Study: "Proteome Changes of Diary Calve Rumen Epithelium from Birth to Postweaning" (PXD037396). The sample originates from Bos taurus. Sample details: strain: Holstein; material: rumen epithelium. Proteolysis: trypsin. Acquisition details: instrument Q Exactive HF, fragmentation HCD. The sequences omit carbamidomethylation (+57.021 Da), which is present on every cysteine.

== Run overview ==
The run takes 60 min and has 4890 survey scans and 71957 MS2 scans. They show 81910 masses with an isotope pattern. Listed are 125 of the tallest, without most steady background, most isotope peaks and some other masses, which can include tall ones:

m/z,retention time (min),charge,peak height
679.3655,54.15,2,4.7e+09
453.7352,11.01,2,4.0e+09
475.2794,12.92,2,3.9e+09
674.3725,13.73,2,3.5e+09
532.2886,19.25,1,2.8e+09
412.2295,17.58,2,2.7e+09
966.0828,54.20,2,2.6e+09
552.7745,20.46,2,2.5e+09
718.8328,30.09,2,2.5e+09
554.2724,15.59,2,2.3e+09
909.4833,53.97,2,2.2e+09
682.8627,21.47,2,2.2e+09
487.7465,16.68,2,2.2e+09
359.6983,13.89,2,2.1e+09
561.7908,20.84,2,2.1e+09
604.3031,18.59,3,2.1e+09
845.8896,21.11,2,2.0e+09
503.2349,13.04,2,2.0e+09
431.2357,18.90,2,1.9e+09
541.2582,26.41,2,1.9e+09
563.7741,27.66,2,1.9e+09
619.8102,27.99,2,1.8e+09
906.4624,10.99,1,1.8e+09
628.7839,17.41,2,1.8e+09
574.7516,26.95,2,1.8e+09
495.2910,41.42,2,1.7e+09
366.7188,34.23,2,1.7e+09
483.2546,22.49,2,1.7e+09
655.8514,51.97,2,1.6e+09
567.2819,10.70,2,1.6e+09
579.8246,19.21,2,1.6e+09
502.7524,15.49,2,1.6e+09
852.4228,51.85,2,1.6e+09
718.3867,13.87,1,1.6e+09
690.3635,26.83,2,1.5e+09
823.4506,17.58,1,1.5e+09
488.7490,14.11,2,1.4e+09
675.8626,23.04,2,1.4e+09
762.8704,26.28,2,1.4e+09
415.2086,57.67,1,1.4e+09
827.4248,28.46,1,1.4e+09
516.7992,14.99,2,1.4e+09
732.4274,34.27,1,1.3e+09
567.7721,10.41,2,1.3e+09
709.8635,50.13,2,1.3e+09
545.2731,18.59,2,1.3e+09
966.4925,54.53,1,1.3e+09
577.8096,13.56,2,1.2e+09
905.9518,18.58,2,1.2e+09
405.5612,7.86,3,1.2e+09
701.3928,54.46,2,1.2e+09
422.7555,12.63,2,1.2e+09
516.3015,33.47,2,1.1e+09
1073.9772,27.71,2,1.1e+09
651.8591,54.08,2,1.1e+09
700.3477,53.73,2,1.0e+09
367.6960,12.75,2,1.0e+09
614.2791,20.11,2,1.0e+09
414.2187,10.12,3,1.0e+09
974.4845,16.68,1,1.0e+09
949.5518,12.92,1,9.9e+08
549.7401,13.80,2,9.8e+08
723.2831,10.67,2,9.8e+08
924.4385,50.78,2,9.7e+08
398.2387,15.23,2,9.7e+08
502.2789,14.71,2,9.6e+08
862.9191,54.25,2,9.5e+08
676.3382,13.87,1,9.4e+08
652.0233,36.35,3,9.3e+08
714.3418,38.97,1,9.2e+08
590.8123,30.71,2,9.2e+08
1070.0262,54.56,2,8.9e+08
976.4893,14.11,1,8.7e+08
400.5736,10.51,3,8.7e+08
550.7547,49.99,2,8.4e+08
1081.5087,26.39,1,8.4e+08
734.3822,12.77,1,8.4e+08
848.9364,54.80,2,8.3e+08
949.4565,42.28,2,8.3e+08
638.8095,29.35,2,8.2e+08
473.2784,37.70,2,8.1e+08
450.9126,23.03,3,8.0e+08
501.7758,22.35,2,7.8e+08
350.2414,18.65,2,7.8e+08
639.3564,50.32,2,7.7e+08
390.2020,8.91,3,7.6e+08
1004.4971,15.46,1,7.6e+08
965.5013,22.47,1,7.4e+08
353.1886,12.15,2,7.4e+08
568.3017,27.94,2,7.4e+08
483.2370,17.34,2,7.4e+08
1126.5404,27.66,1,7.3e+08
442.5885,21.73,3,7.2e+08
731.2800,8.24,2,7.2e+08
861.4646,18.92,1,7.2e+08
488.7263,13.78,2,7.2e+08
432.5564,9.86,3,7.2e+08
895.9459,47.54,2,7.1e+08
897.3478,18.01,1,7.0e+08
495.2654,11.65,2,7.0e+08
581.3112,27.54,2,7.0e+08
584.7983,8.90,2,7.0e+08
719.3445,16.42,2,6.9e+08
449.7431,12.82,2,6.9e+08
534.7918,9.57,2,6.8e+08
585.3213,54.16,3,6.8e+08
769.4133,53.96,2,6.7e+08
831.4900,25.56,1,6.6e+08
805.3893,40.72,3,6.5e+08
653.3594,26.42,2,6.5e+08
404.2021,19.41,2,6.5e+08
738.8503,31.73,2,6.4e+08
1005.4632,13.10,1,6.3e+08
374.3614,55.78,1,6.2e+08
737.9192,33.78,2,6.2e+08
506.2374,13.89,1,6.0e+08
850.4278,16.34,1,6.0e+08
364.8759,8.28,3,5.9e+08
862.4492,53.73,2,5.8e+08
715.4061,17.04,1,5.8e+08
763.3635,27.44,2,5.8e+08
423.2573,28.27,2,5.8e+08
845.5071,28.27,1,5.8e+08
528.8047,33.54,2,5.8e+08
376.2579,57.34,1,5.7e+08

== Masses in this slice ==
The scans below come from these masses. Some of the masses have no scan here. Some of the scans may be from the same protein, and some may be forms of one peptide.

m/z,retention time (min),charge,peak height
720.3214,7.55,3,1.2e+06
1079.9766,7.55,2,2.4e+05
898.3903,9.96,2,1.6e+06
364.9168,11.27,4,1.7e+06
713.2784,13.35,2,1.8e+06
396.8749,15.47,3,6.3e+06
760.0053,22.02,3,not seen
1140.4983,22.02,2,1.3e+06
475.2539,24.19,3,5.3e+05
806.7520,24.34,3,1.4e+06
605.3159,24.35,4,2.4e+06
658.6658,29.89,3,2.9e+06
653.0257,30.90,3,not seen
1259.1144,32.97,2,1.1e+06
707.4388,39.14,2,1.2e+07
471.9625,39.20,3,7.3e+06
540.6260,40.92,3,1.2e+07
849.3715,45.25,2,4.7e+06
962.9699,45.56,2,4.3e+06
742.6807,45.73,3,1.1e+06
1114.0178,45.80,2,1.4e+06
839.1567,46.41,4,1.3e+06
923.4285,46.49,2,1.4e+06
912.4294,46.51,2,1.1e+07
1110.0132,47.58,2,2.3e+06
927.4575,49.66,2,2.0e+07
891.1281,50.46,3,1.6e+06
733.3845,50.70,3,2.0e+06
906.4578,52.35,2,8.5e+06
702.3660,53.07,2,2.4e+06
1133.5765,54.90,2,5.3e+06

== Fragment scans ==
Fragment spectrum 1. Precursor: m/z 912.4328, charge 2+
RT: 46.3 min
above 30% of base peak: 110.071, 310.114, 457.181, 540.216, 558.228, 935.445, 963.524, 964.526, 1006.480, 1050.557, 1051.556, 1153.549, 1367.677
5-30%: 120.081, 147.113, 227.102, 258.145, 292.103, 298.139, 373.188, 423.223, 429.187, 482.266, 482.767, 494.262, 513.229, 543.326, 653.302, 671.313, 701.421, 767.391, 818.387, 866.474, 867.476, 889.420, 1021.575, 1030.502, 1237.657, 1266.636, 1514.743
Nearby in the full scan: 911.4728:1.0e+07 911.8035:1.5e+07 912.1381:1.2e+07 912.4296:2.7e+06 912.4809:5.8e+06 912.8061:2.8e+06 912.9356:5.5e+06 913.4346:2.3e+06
Marked peaks: 147.113 [y1], 423.223 [y3], 494.262 [y4], 935.445 [y8], 1006.480 [y9], 1153.549 [y10], 1266.636 [y11], 1367.677 [y12], 1514.743 [y13], 310.114 [b3], 457.181 [b4], 558.228 [b5], 671.313 [b6], 818.387 [b7], 889.420 [b8], 258.145 [y2-H2O], 292.103 [b3-H2O], 540.216 [b5-H2O], 653.302 [b6-H2O], 429.187 [a4], 513.229 [int PTNEA], 110.071 [imm(H)], 120.081 [imm(F)]
Proposed sequence: DGHFTLFAPTNEAFEK
Certainty: 0.99

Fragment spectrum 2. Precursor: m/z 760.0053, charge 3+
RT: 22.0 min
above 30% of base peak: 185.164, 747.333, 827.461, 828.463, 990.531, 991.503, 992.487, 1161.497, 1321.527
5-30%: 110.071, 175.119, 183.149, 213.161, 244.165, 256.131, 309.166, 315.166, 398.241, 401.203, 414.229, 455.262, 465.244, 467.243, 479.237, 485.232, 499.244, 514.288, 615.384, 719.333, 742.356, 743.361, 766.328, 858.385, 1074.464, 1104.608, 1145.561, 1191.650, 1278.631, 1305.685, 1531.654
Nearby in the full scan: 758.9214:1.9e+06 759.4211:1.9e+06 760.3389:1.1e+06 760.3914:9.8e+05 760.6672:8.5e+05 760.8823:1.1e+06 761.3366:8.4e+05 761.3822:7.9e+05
Marked peaks: 244.165 [y2], 398.241 [y4], 455.262 [y5], 858.385 [y8], 1074.464 [y10], 1161.497 [y11], 1321.527 [y12], 1531.654 [y14], 766.328 [y14++], 747.333 [b7], 479.237 [b9++], 110.071 [imm(H)]
Proposed sequence: AAGHICHPLCSSEGCWGPGPK
Certainty: 0.90

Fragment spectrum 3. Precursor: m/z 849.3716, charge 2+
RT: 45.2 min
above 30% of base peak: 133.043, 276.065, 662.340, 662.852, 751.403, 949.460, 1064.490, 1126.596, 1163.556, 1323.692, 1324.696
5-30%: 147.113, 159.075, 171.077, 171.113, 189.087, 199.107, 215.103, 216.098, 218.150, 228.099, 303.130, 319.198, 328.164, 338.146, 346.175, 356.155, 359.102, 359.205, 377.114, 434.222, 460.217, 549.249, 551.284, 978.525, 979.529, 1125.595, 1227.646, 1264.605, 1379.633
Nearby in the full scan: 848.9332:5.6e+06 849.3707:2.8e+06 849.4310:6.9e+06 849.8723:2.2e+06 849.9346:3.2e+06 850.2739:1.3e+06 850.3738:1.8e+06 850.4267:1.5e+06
Marked peaks: 147.113 [y1], 218.150 [y2], 319.198 [y3], 434.222 [y4], 549.249 [y5], 662.340 [y6], 949.460 [y8], 1064.490 [y9], 1163.556 [y10], 1264.605 [y11], 1379.633 [y12], 159.075 [b2], 359.102 [int CDT-H2O], 377.114 [int CDT], 133.043 [imm(C(cam))]
Proposed sequence: SACDTVDTWLDDTAK
Certainty: 0.99
Probably co-isolated: STGGAPTFNITVTMTAK (2+, m/z 848.93): 189.087 [b2], 303.130 [b4], 551.284 [y5], 751.403 [y7], 978.525 [y9], 1125.595 [y10], 1323.692 [y12]

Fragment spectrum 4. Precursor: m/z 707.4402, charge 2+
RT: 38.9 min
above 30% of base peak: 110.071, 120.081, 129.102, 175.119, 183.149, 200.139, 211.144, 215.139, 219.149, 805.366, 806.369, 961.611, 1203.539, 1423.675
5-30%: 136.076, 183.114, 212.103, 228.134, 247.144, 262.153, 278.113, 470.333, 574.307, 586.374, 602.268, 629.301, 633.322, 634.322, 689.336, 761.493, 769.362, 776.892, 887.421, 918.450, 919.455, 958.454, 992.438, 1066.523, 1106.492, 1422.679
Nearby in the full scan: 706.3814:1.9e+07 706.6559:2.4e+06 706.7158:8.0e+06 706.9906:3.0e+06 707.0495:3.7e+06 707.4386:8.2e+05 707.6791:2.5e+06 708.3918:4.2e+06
Marked peaks: 470.333 [y4], 761.493 [y6], 961.611 [y8], 586.374 [y10++], 129.102 [y1-H2O], 215.139 [a2], 136.076 [imm(Y)]
Proposed sequence: EIPITVYKPIIK
Certainty: 0.90

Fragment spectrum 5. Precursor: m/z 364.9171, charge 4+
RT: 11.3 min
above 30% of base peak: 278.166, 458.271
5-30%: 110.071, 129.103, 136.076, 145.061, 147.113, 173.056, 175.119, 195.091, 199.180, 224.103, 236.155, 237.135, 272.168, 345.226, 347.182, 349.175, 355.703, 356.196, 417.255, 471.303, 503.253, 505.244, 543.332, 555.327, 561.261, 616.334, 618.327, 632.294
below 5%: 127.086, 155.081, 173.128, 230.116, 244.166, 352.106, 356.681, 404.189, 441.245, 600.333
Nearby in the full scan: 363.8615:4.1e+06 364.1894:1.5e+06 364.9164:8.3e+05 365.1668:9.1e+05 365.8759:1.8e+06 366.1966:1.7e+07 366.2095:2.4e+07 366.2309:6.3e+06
Marked peaks: 147.113 [y1], 349.175 [y6++], 129.103 [y1-H2O], 110.071 [imm(H)], 136.076 [imm(Y)]
Proposed sequence: CAHYIDGPHCVK
Certainty: 0.60

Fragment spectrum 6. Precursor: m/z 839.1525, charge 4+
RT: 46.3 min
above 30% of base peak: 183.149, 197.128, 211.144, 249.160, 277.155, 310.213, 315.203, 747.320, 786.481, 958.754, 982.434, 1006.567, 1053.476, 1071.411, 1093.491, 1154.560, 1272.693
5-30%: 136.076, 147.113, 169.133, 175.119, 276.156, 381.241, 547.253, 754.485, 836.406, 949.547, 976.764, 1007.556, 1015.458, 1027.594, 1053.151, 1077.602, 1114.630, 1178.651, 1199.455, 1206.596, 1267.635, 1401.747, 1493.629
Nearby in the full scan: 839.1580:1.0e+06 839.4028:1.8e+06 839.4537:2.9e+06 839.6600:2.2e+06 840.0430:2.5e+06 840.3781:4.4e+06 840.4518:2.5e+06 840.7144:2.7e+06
Marked peaks: 147.113 [y1], 276.156 [y2], 1493.629 [y13], 747.320 [y13++], 958.754 [y25+++], 982.434 [y26+++], 1015.458 [y27+++], 1053.151 [y28+++], 197.128 [b2], 310.213 [b3], 169.133 [a2], 136.076 [imm(Y)]
Proposed sequence: VPLVAPEDLRDDIIENAPTSHTEEYSGEEK
Certainty: 0.60

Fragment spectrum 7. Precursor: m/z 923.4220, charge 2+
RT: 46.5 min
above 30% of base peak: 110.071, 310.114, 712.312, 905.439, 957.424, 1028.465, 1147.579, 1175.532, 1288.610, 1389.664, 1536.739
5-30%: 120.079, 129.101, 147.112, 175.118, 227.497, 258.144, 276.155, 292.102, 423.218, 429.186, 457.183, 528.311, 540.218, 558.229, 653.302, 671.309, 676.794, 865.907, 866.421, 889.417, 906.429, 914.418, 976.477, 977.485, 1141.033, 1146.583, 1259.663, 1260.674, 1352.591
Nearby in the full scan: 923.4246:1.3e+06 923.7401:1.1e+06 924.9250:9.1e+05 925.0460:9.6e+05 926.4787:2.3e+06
Relative to scan 1, the neutral mass is about 21.98 Da heavier. Shared peaks include scan 1's b3, b4, b5, b6, b8, y1 and y3. Moved by the same mass: scan 1's y8 to 957.424, y9 to 1028.465, y10 to 1175.532, y11 to 1288.610, y12 to 1389.664.
Marked peaks: 147.112 [y1], 276.155 [y2], 423.218 [y3], 957.424 [y8], 1028.465 [y9], 1175.532 [y10], 1288.610 [y11], 1389.664 [y12], 1536.739 [y13], 865.907 [y15++], 310.114 [b3], 457.183 [b4], 558.229 [b5], 671.309 [b6], 889.417 [b8], 1352.591 [b12], 676.794 [b12++], 712.312 [b13++], 129.101 [y1-H2O], 258.144 [y2-H2O], 292.102 [b3-H2O], 540.218 [b5-H2O], 653.302 [b6-H2O], 429.186 [a4], 914.418 [p-H2O++], 110.071 [imm(H)], 120.079 [imm(F)]
Proposed sequence: DGHFTLFAPTNEAFEK + a sodium ion in place of a proton (+21.982 Da) (site open)
Certainty: 0.90

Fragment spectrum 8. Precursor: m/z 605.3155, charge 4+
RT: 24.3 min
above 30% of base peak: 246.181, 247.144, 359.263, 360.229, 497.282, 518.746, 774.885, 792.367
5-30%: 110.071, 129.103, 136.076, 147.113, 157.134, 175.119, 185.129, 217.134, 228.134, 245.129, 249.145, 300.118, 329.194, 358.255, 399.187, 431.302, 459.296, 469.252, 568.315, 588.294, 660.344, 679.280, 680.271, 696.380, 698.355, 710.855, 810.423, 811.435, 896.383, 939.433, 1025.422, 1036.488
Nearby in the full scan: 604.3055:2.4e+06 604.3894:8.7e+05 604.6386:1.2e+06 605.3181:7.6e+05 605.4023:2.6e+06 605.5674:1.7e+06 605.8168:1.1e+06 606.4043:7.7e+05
Marked peaks: 175.119 [y1], 329.194 [y3], 497.282 [y5], 249.145 [y5++], 660.344 [y6], 469.252 [b5], 568.315 [b6], 696.380 [b7], 810.423 [b8], 710.855 [b13++], 774.885 [b14++], 110.071 [imm(H)], 136.076 [imm(Y)]
Proposed sequence: RPAGSVQNPVYHNQPLYPAPGR
Certainty: 0.90

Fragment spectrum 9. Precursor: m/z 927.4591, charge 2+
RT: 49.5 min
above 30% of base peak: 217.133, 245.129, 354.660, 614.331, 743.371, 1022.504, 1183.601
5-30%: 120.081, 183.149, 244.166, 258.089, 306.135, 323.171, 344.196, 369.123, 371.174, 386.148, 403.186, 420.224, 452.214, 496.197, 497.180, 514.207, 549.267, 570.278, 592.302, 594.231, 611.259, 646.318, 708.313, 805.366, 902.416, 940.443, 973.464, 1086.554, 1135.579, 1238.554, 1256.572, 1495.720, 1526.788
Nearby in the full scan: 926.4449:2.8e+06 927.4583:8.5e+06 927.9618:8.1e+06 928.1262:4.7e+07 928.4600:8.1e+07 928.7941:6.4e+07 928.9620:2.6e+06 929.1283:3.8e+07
Marked peaks: 1022.504 [y10], 1135.579 [y11], 1495.720 [y15], 120.081 [imm(F)]
Proposed sequence: SGTIGSSELPGAFEAAGFR
Certainty: 0.60

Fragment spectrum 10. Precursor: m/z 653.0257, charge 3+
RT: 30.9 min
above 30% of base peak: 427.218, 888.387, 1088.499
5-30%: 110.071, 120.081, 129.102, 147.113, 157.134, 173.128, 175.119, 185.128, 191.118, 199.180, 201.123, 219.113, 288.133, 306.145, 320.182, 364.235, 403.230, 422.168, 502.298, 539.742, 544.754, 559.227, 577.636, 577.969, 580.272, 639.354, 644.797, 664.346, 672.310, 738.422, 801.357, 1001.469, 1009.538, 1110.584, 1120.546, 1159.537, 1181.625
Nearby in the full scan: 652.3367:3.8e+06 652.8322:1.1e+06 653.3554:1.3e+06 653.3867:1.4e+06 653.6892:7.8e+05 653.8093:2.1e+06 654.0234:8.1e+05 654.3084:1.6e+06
Marked peaks: 175.119 [y1], 403.230 [y3], 502.298 [y4], 639.354 [y5], 320.182 [y5++], 738.422 [y6], 1009.538 [y9], 1110.584 [y10], 1181.625 [y11], 577.636 [y16+++], 364.235 [b3], 199.180 [a2], 110.071 [imm(H)], 577.969 [y16+++ isotope]
Proposed sequence: IIHGNQIATN[Deamidated]GVVHVIDR
Certainty: 0.95

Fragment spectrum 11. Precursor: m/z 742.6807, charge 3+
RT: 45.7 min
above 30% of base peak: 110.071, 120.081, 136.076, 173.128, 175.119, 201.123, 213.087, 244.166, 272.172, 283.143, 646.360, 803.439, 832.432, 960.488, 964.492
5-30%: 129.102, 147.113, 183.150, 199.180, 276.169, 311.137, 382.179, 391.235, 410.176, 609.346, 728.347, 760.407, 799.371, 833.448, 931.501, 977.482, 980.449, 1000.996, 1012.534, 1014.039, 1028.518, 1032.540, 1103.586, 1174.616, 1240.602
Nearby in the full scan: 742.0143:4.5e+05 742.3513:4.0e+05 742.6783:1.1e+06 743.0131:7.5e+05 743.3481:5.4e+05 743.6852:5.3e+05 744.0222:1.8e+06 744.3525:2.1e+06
Marked peaks: 147.113 [y1], 244.166 [y2], 391.235 [y3], 609.346 [y5], 1028.518 [y8], 1240.602 [y10], 410.176 [b4], 129.102 [y1-H2O], 110.071 [imm(H)], 120.081 [imm(F)], 136.076 [imm(Y)]
Proposed sequence: GSHQFSLDNPDYQQAFFPK
Certainty: 0.90

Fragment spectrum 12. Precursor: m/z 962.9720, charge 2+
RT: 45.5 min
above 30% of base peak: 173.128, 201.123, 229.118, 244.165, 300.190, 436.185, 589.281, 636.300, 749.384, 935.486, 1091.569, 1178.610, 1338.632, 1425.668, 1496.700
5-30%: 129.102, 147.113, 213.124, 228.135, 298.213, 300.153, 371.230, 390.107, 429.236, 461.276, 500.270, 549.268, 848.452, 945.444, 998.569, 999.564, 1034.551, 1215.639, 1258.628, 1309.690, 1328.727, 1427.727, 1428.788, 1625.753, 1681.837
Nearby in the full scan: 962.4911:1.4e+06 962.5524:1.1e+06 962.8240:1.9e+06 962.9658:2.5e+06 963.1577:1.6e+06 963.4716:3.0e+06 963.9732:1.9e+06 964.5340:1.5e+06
Marked peaks: 147.113 [y1], 436.185 [y3], 549.268 [y4], 636.300 [y5], 749.384 [y6], 848.452 [y7], 935.486 [y8], 1034.551 [y9], 1091.569 [y10], 1178.610 [y11], 1338.632 [y12], 1425.668 [y13], 1496.700 [y14], 1625.753 [y15], 201.123 [b2], 300.190 [b3], 429.236 [b4], 500.270 [b5], 129.102 [y1-H2O], 173.128 [a2], 229.118 [int VE], 300.153 [int VEA]
Proposed sequence: SLVEASCSGVSVLSLCEK
Certainty: 0.99

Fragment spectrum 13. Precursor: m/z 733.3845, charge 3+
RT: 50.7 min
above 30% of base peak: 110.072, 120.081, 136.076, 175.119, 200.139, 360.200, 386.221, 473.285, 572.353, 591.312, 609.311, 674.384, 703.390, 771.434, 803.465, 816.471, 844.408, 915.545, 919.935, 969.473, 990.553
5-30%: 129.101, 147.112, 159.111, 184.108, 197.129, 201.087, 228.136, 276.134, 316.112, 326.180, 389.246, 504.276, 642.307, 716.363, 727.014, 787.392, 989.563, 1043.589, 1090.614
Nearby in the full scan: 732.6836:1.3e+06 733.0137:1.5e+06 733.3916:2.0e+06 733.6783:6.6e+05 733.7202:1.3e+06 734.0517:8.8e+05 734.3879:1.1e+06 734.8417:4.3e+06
Marked peaks: 175.119 [y1], 360.200 [y4], 473.285 [y5], 572.353 [y6], 703.390 [y7], 816.471 [y8], 915.545 [y9], 1043.589 [y10], 197.129 [b2], 642.307 [b11++]
Proposed sequence: VPEEEKDTNIQVLMVLGAGR
Certainty: 0.90

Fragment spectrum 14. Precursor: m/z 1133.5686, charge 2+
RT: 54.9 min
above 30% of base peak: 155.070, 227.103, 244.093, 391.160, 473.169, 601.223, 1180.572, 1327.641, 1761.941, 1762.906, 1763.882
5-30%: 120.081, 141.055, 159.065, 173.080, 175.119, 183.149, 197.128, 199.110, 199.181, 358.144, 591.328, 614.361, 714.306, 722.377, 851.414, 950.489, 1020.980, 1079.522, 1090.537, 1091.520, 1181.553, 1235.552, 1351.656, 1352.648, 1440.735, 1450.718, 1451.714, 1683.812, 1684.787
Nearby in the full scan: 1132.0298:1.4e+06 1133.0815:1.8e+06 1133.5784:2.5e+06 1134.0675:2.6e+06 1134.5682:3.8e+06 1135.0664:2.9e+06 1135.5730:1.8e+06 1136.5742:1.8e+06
Marked peaks: 175.119 [y1], 1090.537 [y10], 1352.648 [y12], 1451.714 [y13], 1762.906 [y16], 244.093 [b2], 391.160 [b3], 120.081 [imm(F)]
Proposed sequence: ENFIPTIVN[Deamidated]FSAEEISDAIR
Certainty: 0.40
Runners-up: ENFIPTIVNFSAEEISDAIR with an M+1 precursor (0.05)
A deamidated peptide is hard to tell from a heavier isotope of the unmodified one.

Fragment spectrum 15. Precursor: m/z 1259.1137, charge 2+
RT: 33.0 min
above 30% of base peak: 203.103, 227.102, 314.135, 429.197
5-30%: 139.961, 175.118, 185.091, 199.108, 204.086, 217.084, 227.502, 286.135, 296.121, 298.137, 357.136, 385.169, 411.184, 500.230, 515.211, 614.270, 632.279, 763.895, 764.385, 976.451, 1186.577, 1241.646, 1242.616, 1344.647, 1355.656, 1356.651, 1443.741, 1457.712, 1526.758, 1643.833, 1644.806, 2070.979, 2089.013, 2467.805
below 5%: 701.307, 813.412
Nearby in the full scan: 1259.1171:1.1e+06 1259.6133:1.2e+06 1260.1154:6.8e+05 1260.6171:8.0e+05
Marked peaks: 203.103 [y2], 429.197 [y4], 500.230 [y5], 632.279 [b7], 976.451 [b10], 1186.577 [b12], 1344.647 [b14], 1443.741 [b15], 1643.833 [b17], 2089.013 [b22], 185.091 [y2-H2O], 314.135 [y3-H2O], 411.184 [y4-H2O], 614.270 [b7-H2O], 701.307 [b8-H2O], 1526.758 [b16-H2O], 763.895 [b16-H2O++], 764.385 [b16-NH3++], 813.412 [b17-H2O++], 2070.979 [b22-H2O], 199.108 [int PE-CO], 227.102 [int PE], 298.137 [int APE], 385.169 [int SAPE]
Proposed sequence: VSDSATASEKPISAVTVTDASAPESP
Certainty: 0.90

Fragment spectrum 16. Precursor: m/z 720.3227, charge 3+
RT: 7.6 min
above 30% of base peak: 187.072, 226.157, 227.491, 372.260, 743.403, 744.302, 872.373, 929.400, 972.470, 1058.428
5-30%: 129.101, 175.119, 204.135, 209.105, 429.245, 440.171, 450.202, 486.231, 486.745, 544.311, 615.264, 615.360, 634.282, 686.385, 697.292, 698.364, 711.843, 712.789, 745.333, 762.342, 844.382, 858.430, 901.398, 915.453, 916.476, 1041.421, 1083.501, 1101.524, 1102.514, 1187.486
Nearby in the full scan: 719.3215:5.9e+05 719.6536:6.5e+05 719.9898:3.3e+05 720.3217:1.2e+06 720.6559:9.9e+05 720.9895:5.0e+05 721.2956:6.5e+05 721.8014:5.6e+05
Marked peaks: 372.260 [y3], 544.311 [y5], 686.385 [y7], 743.403 [y8], 858.430 [y9], 915.453 [y10], 972.470 [y11], 486.745 [y11++], 1101.524 [y12], 486.231 [b4], 615.264 [b5], 744.302 [b6], 872.373 [b7], 929.400 [b8], 1058.428 [b9], 1187.486 [b10], 129.101 [y1-H2O], 1083.501 [y12-H2O], 1041.421 [b9-NH3], 844.382 [a7], 901.398 [a8], 187.072 [int GE], 226.157 [int PK]
Proposed sequence: AREEEEQGEEGGDGAAGDPKK
Certainty: 0.99

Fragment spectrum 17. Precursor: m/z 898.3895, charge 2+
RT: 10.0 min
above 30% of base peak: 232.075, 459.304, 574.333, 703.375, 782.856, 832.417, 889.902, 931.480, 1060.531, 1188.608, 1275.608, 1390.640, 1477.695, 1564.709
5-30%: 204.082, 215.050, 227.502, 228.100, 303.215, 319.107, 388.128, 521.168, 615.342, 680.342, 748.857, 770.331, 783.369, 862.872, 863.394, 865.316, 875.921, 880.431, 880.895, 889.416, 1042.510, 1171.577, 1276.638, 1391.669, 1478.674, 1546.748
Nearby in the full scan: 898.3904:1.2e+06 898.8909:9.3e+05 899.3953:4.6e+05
Marked peaks: 303.215 [y2], 459.304 [y4], 574.333 [y5], 703.375 [y6], 832.417 [y7], 931.480 [y8], 1060.531 [y9], 1188.608 [y10], 1275.608 [y11], 1390.640 [y12], 1477.695 [y13], 1564.709 [y14], 782.856 [y14++], 862.872 [y15++], 232.075 [b2], 319.107 [b3], 521.168 [b5], 865.316 [b8], 1042.510 [y9-H2O], 1171.577 [y10-NH3], 388.128 [b4-H2O], 204.082 [a2]
Proposed sequence: ACSSDSQEVEEDGVRK
Certainty: 0.99

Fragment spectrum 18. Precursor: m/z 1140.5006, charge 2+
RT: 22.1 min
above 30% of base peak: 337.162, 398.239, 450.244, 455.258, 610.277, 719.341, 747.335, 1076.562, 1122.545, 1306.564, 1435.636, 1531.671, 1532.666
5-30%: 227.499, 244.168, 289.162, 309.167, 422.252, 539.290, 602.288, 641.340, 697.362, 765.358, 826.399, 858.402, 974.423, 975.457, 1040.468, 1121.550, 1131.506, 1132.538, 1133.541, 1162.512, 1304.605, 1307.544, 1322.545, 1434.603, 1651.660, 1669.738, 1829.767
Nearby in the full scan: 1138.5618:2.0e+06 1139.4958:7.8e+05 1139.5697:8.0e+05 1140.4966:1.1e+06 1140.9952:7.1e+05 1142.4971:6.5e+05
Marked peaks: 244.168 [y2], 398.239 [y4], 455.258 [y5], 641.340 [y6], 858.402 [y8], 1434.603 [y13], 1531.671 [y14], 337.162 [b4], 450.244 [b5], 610.277 [b6], 747.335 [b7], 309.167 [a4], 422.252 [a5], 719.341 [a7], 1532.666 [y14 isotope]
Proposed sequence: AAGHICHPLCSSEGCWGPGPK with an M+2 precursor
Certainty: 0.99

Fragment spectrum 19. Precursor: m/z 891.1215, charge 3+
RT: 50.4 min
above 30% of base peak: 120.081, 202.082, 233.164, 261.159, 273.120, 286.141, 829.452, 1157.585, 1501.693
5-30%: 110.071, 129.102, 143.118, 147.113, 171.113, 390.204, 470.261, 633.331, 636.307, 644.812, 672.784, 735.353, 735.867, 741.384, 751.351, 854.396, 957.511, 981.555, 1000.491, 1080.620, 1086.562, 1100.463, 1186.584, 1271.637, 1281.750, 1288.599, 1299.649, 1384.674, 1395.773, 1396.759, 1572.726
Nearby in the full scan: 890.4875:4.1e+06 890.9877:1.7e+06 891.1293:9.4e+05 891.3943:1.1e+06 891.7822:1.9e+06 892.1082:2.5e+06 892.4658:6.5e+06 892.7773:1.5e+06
Marked peaks: 633.331 [y6], 829.452 [y8], 957.511 [y9], 1086.562 [y10], 1157.585 [y11], 644.812 [b11++], 741.384 [y14-NH3++], 120.081 [b2-H2O++], 1384.674 [b12-NH3]
Proposed sequence: QKEVNENFAIDLIAEQPVSQVGSR
Certainty: 0.90

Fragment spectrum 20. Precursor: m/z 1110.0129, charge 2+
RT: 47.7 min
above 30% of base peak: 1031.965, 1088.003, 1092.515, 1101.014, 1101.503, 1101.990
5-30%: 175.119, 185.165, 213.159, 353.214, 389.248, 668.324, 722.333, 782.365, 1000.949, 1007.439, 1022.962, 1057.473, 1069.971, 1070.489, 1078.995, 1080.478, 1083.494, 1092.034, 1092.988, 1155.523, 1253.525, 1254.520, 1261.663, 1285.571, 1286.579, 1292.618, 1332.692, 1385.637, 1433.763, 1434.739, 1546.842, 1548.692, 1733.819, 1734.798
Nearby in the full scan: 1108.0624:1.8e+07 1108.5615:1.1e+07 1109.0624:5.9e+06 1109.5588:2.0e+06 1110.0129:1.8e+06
Marked peaks: no ion series assigned
Proposed sequence: unknown

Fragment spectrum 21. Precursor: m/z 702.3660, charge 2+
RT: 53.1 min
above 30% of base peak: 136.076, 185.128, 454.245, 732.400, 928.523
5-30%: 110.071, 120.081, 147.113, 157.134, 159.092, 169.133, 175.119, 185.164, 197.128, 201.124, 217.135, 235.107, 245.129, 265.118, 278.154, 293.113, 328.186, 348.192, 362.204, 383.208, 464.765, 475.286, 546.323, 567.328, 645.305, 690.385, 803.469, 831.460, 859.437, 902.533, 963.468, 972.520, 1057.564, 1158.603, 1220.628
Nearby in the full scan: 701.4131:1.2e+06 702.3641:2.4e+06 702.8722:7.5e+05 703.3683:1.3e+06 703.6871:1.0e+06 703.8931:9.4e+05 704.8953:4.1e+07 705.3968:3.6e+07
Marked peaks: 147.113 [y1], 963.468 [y8], 328.186 [b3], 185.164 [a2]
Proposed sequence: LVDLPCVMESLK
Certainty: 0.45
Runners-up: QSGNNVIADIIMK with an M+1 precursor (0.30)
Different peptides fit this precursor.

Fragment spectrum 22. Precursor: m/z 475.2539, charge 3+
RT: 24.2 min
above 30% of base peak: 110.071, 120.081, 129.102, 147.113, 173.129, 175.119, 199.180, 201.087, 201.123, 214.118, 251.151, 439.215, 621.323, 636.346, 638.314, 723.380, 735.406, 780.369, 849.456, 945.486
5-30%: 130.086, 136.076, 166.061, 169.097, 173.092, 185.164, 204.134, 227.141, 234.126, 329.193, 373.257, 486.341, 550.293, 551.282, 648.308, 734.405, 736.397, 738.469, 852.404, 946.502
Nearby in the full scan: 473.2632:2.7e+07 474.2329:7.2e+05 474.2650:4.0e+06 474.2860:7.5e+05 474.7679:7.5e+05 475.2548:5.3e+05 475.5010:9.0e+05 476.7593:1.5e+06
Marked peaks: 147.113 [y1], 648.308 [y5], 945.486 [y8], 129.102 [y1-H2O], 130.086 [y1-NH3], 201.123 [a2], 110.071 [imm(H)]
Proposed sequence: DLLHPSLDEEKK
Certainty: 0.90

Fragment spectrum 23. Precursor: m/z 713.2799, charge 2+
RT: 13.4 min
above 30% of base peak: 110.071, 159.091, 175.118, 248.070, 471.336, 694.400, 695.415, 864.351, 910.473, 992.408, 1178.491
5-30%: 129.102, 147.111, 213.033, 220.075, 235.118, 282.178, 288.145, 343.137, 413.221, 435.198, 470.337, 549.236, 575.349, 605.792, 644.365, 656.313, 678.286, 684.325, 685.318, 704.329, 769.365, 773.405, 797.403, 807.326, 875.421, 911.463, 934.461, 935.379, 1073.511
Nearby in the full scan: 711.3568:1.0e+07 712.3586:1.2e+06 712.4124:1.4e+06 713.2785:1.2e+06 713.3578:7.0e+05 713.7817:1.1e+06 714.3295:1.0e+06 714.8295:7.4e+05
Marked peaks: 147.111 [y1], 435.198 [y3], 549.236 [y4], 678.286 [y5], 807.326 [y6], 864.351 [y7], 935.379 [y8], 992.408 [y9], 1178.491 [y10], 248.070 [b2], 129.102 [y1-H2O], 220.075 [a2], 159.091 [imm(W)]
Proposed sequence: SCWGAGEENCQK
Certainty: 0.99

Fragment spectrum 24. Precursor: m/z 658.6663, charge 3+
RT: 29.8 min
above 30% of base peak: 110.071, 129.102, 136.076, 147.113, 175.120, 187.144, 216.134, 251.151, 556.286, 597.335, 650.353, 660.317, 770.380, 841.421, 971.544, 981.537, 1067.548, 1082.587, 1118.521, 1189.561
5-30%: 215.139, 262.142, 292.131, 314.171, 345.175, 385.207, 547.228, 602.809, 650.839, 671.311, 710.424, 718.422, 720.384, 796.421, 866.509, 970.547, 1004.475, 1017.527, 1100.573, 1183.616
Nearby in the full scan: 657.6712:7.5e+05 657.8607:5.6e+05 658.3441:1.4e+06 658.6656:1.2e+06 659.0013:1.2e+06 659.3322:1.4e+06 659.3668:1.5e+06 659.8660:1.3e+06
Marked peaks: 147.113 [y1], 262.142 [y2], 597.335 [y5], 710.424 [y6], 866.509 [y8], 981.537 [y9], 1082.587 [y10], 1183.616 [y11], 216.134 [b2], 345.175 [b3], 547.228 [b5], 660.317 [b6], 129.102 [y1-H2O], 314.171 [int VVD], 385.207 [int N[Deamidated]GVI], 110.071 [imm(H)]
Proposed sequence: SKESDIMTTN[Deamidated]GVIHVVDK
Certainty: 0.99

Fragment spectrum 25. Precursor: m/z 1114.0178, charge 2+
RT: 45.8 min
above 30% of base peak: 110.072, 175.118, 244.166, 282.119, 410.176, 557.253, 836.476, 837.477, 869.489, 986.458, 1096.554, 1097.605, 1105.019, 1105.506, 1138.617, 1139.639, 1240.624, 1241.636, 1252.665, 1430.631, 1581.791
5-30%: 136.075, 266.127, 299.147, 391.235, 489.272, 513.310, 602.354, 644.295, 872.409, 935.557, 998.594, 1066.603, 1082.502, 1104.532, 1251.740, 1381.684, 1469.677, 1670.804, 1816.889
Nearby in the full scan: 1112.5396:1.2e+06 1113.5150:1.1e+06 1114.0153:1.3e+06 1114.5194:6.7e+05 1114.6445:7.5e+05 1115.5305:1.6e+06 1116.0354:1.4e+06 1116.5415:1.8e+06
Marked peaks: 244.166 [y2], 391.235 [y3], 1240.624 [y10], 1469.677 [y12], 1816.889 [y15], 282.119 [b3], 410.176 [b4], 557.253 [b5], 1104.532 [p-H2O++], 1105.019 [p-NH3++], 110.072 [imm(H)], 136.075 [imm(Y)], 1241.636 [y10 isotope]
Proposed sequence: GSHQFSLDNPDYQQAFFPK with an M+1 precursor
Certainty: 0.90

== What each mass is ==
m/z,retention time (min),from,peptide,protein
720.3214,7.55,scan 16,AREEEEQGEEGGDGAAGDPKK,PDAP1
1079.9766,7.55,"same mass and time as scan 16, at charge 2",AREEEEQGEEGGDGAAGDPKK,PDAP1
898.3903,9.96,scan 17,ACSSDSQEVEEDGVRK,EGFR
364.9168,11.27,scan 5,CAHYIDGPHCVK (uncertain),"EGFR, if the peptide is right"
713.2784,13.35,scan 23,SCWGAGEENCQK,EGFR
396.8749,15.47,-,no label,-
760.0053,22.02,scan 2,AAGHICHPLCSSEGCWGPGPK,EGFR
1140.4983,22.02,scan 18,AAGHICHPLCSSEGCWGPGPK with an M+2 precursor,EGFR
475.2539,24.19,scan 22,DLLHPSLDEEKK,RPS27L
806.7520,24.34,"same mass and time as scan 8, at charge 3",RPAGSVQNPVYHNQPLYPAPGR,EGFR
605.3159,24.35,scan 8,RPAGSVQNPVYHNQPLYPAPGR,EGFR
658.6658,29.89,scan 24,SKESDIMTTN[Deamidated]GVIHVVDK,POSTN
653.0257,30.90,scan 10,IIHGNQIATN[Deamidated]GVVHVIDR,POSTN
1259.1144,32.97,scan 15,VSDSATASEKPISAVTVTDASAPESP,GORASP2
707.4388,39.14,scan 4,EIPITVYKPIIK,a variant or close relative of POSTN
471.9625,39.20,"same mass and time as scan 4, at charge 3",EIPITVYKPIIK,a variant or close relative of POSTN
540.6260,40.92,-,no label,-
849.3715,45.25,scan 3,SACDTVDTWLDDTAK,DYNC1H1
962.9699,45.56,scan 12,SLVEASCSGVSVLSLCEK,PA2G4
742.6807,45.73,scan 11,GSHQFSLDNPDYQQAFFPK,EGFR
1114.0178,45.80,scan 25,GSHQFSLDNPDYQQAFFPK with an M+1 precursor,EGFR
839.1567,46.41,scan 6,VPLVAPEDLRDDIIENAPTSHTEEYSGEEK (uncertain),"PRMT5, if the peptide is right"
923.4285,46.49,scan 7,DGHFTLFAPTNEAFEK + a sodium ion in place of a proton (+21.982 Da) (site open),POSTN
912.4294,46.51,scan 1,DGHFTLFAPTNEAFEK,POSTN
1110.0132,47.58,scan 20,no label,-
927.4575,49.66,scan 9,SGTIGSSELPGAFEAAGFR (uncertain),"CAPNS1, if the peptide is right"
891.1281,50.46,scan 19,QKEVNENFAIDLIAEQPVSQVGSR,NDUFS6
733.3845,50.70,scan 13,VPEEEKDTNIQVLMVLGAGR,PRMT5
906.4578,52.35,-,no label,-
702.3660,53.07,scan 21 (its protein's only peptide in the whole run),LVDLPCVMESLK (only a guess),"Transcription initiation factor TFIID subunit 7 (A0AAA9S481), if the peptide is right (rests on one peptide)"
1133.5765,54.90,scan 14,ENFIPTIVN[Deamidated]FSAEEISDAIR (only a guess),"DYNC1H1, if the peptide is right"

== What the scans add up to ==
- Scans 1, 4, 7, 10 and 24: 4 peptides of Periostin (POSTN, D1Z308) or of its close relatives.
- Scans 2, 8, 11, 17, 18, 23 and 25: 5 peptides of Receptor protein-tyrosine kinase (EGFR, A0A3Q1MHB0). These scans cover residues 198-209, 310-325, 501-521, 1099-1120 and 1160-1178 of its 1209 residues. Scan 5 may belong here too.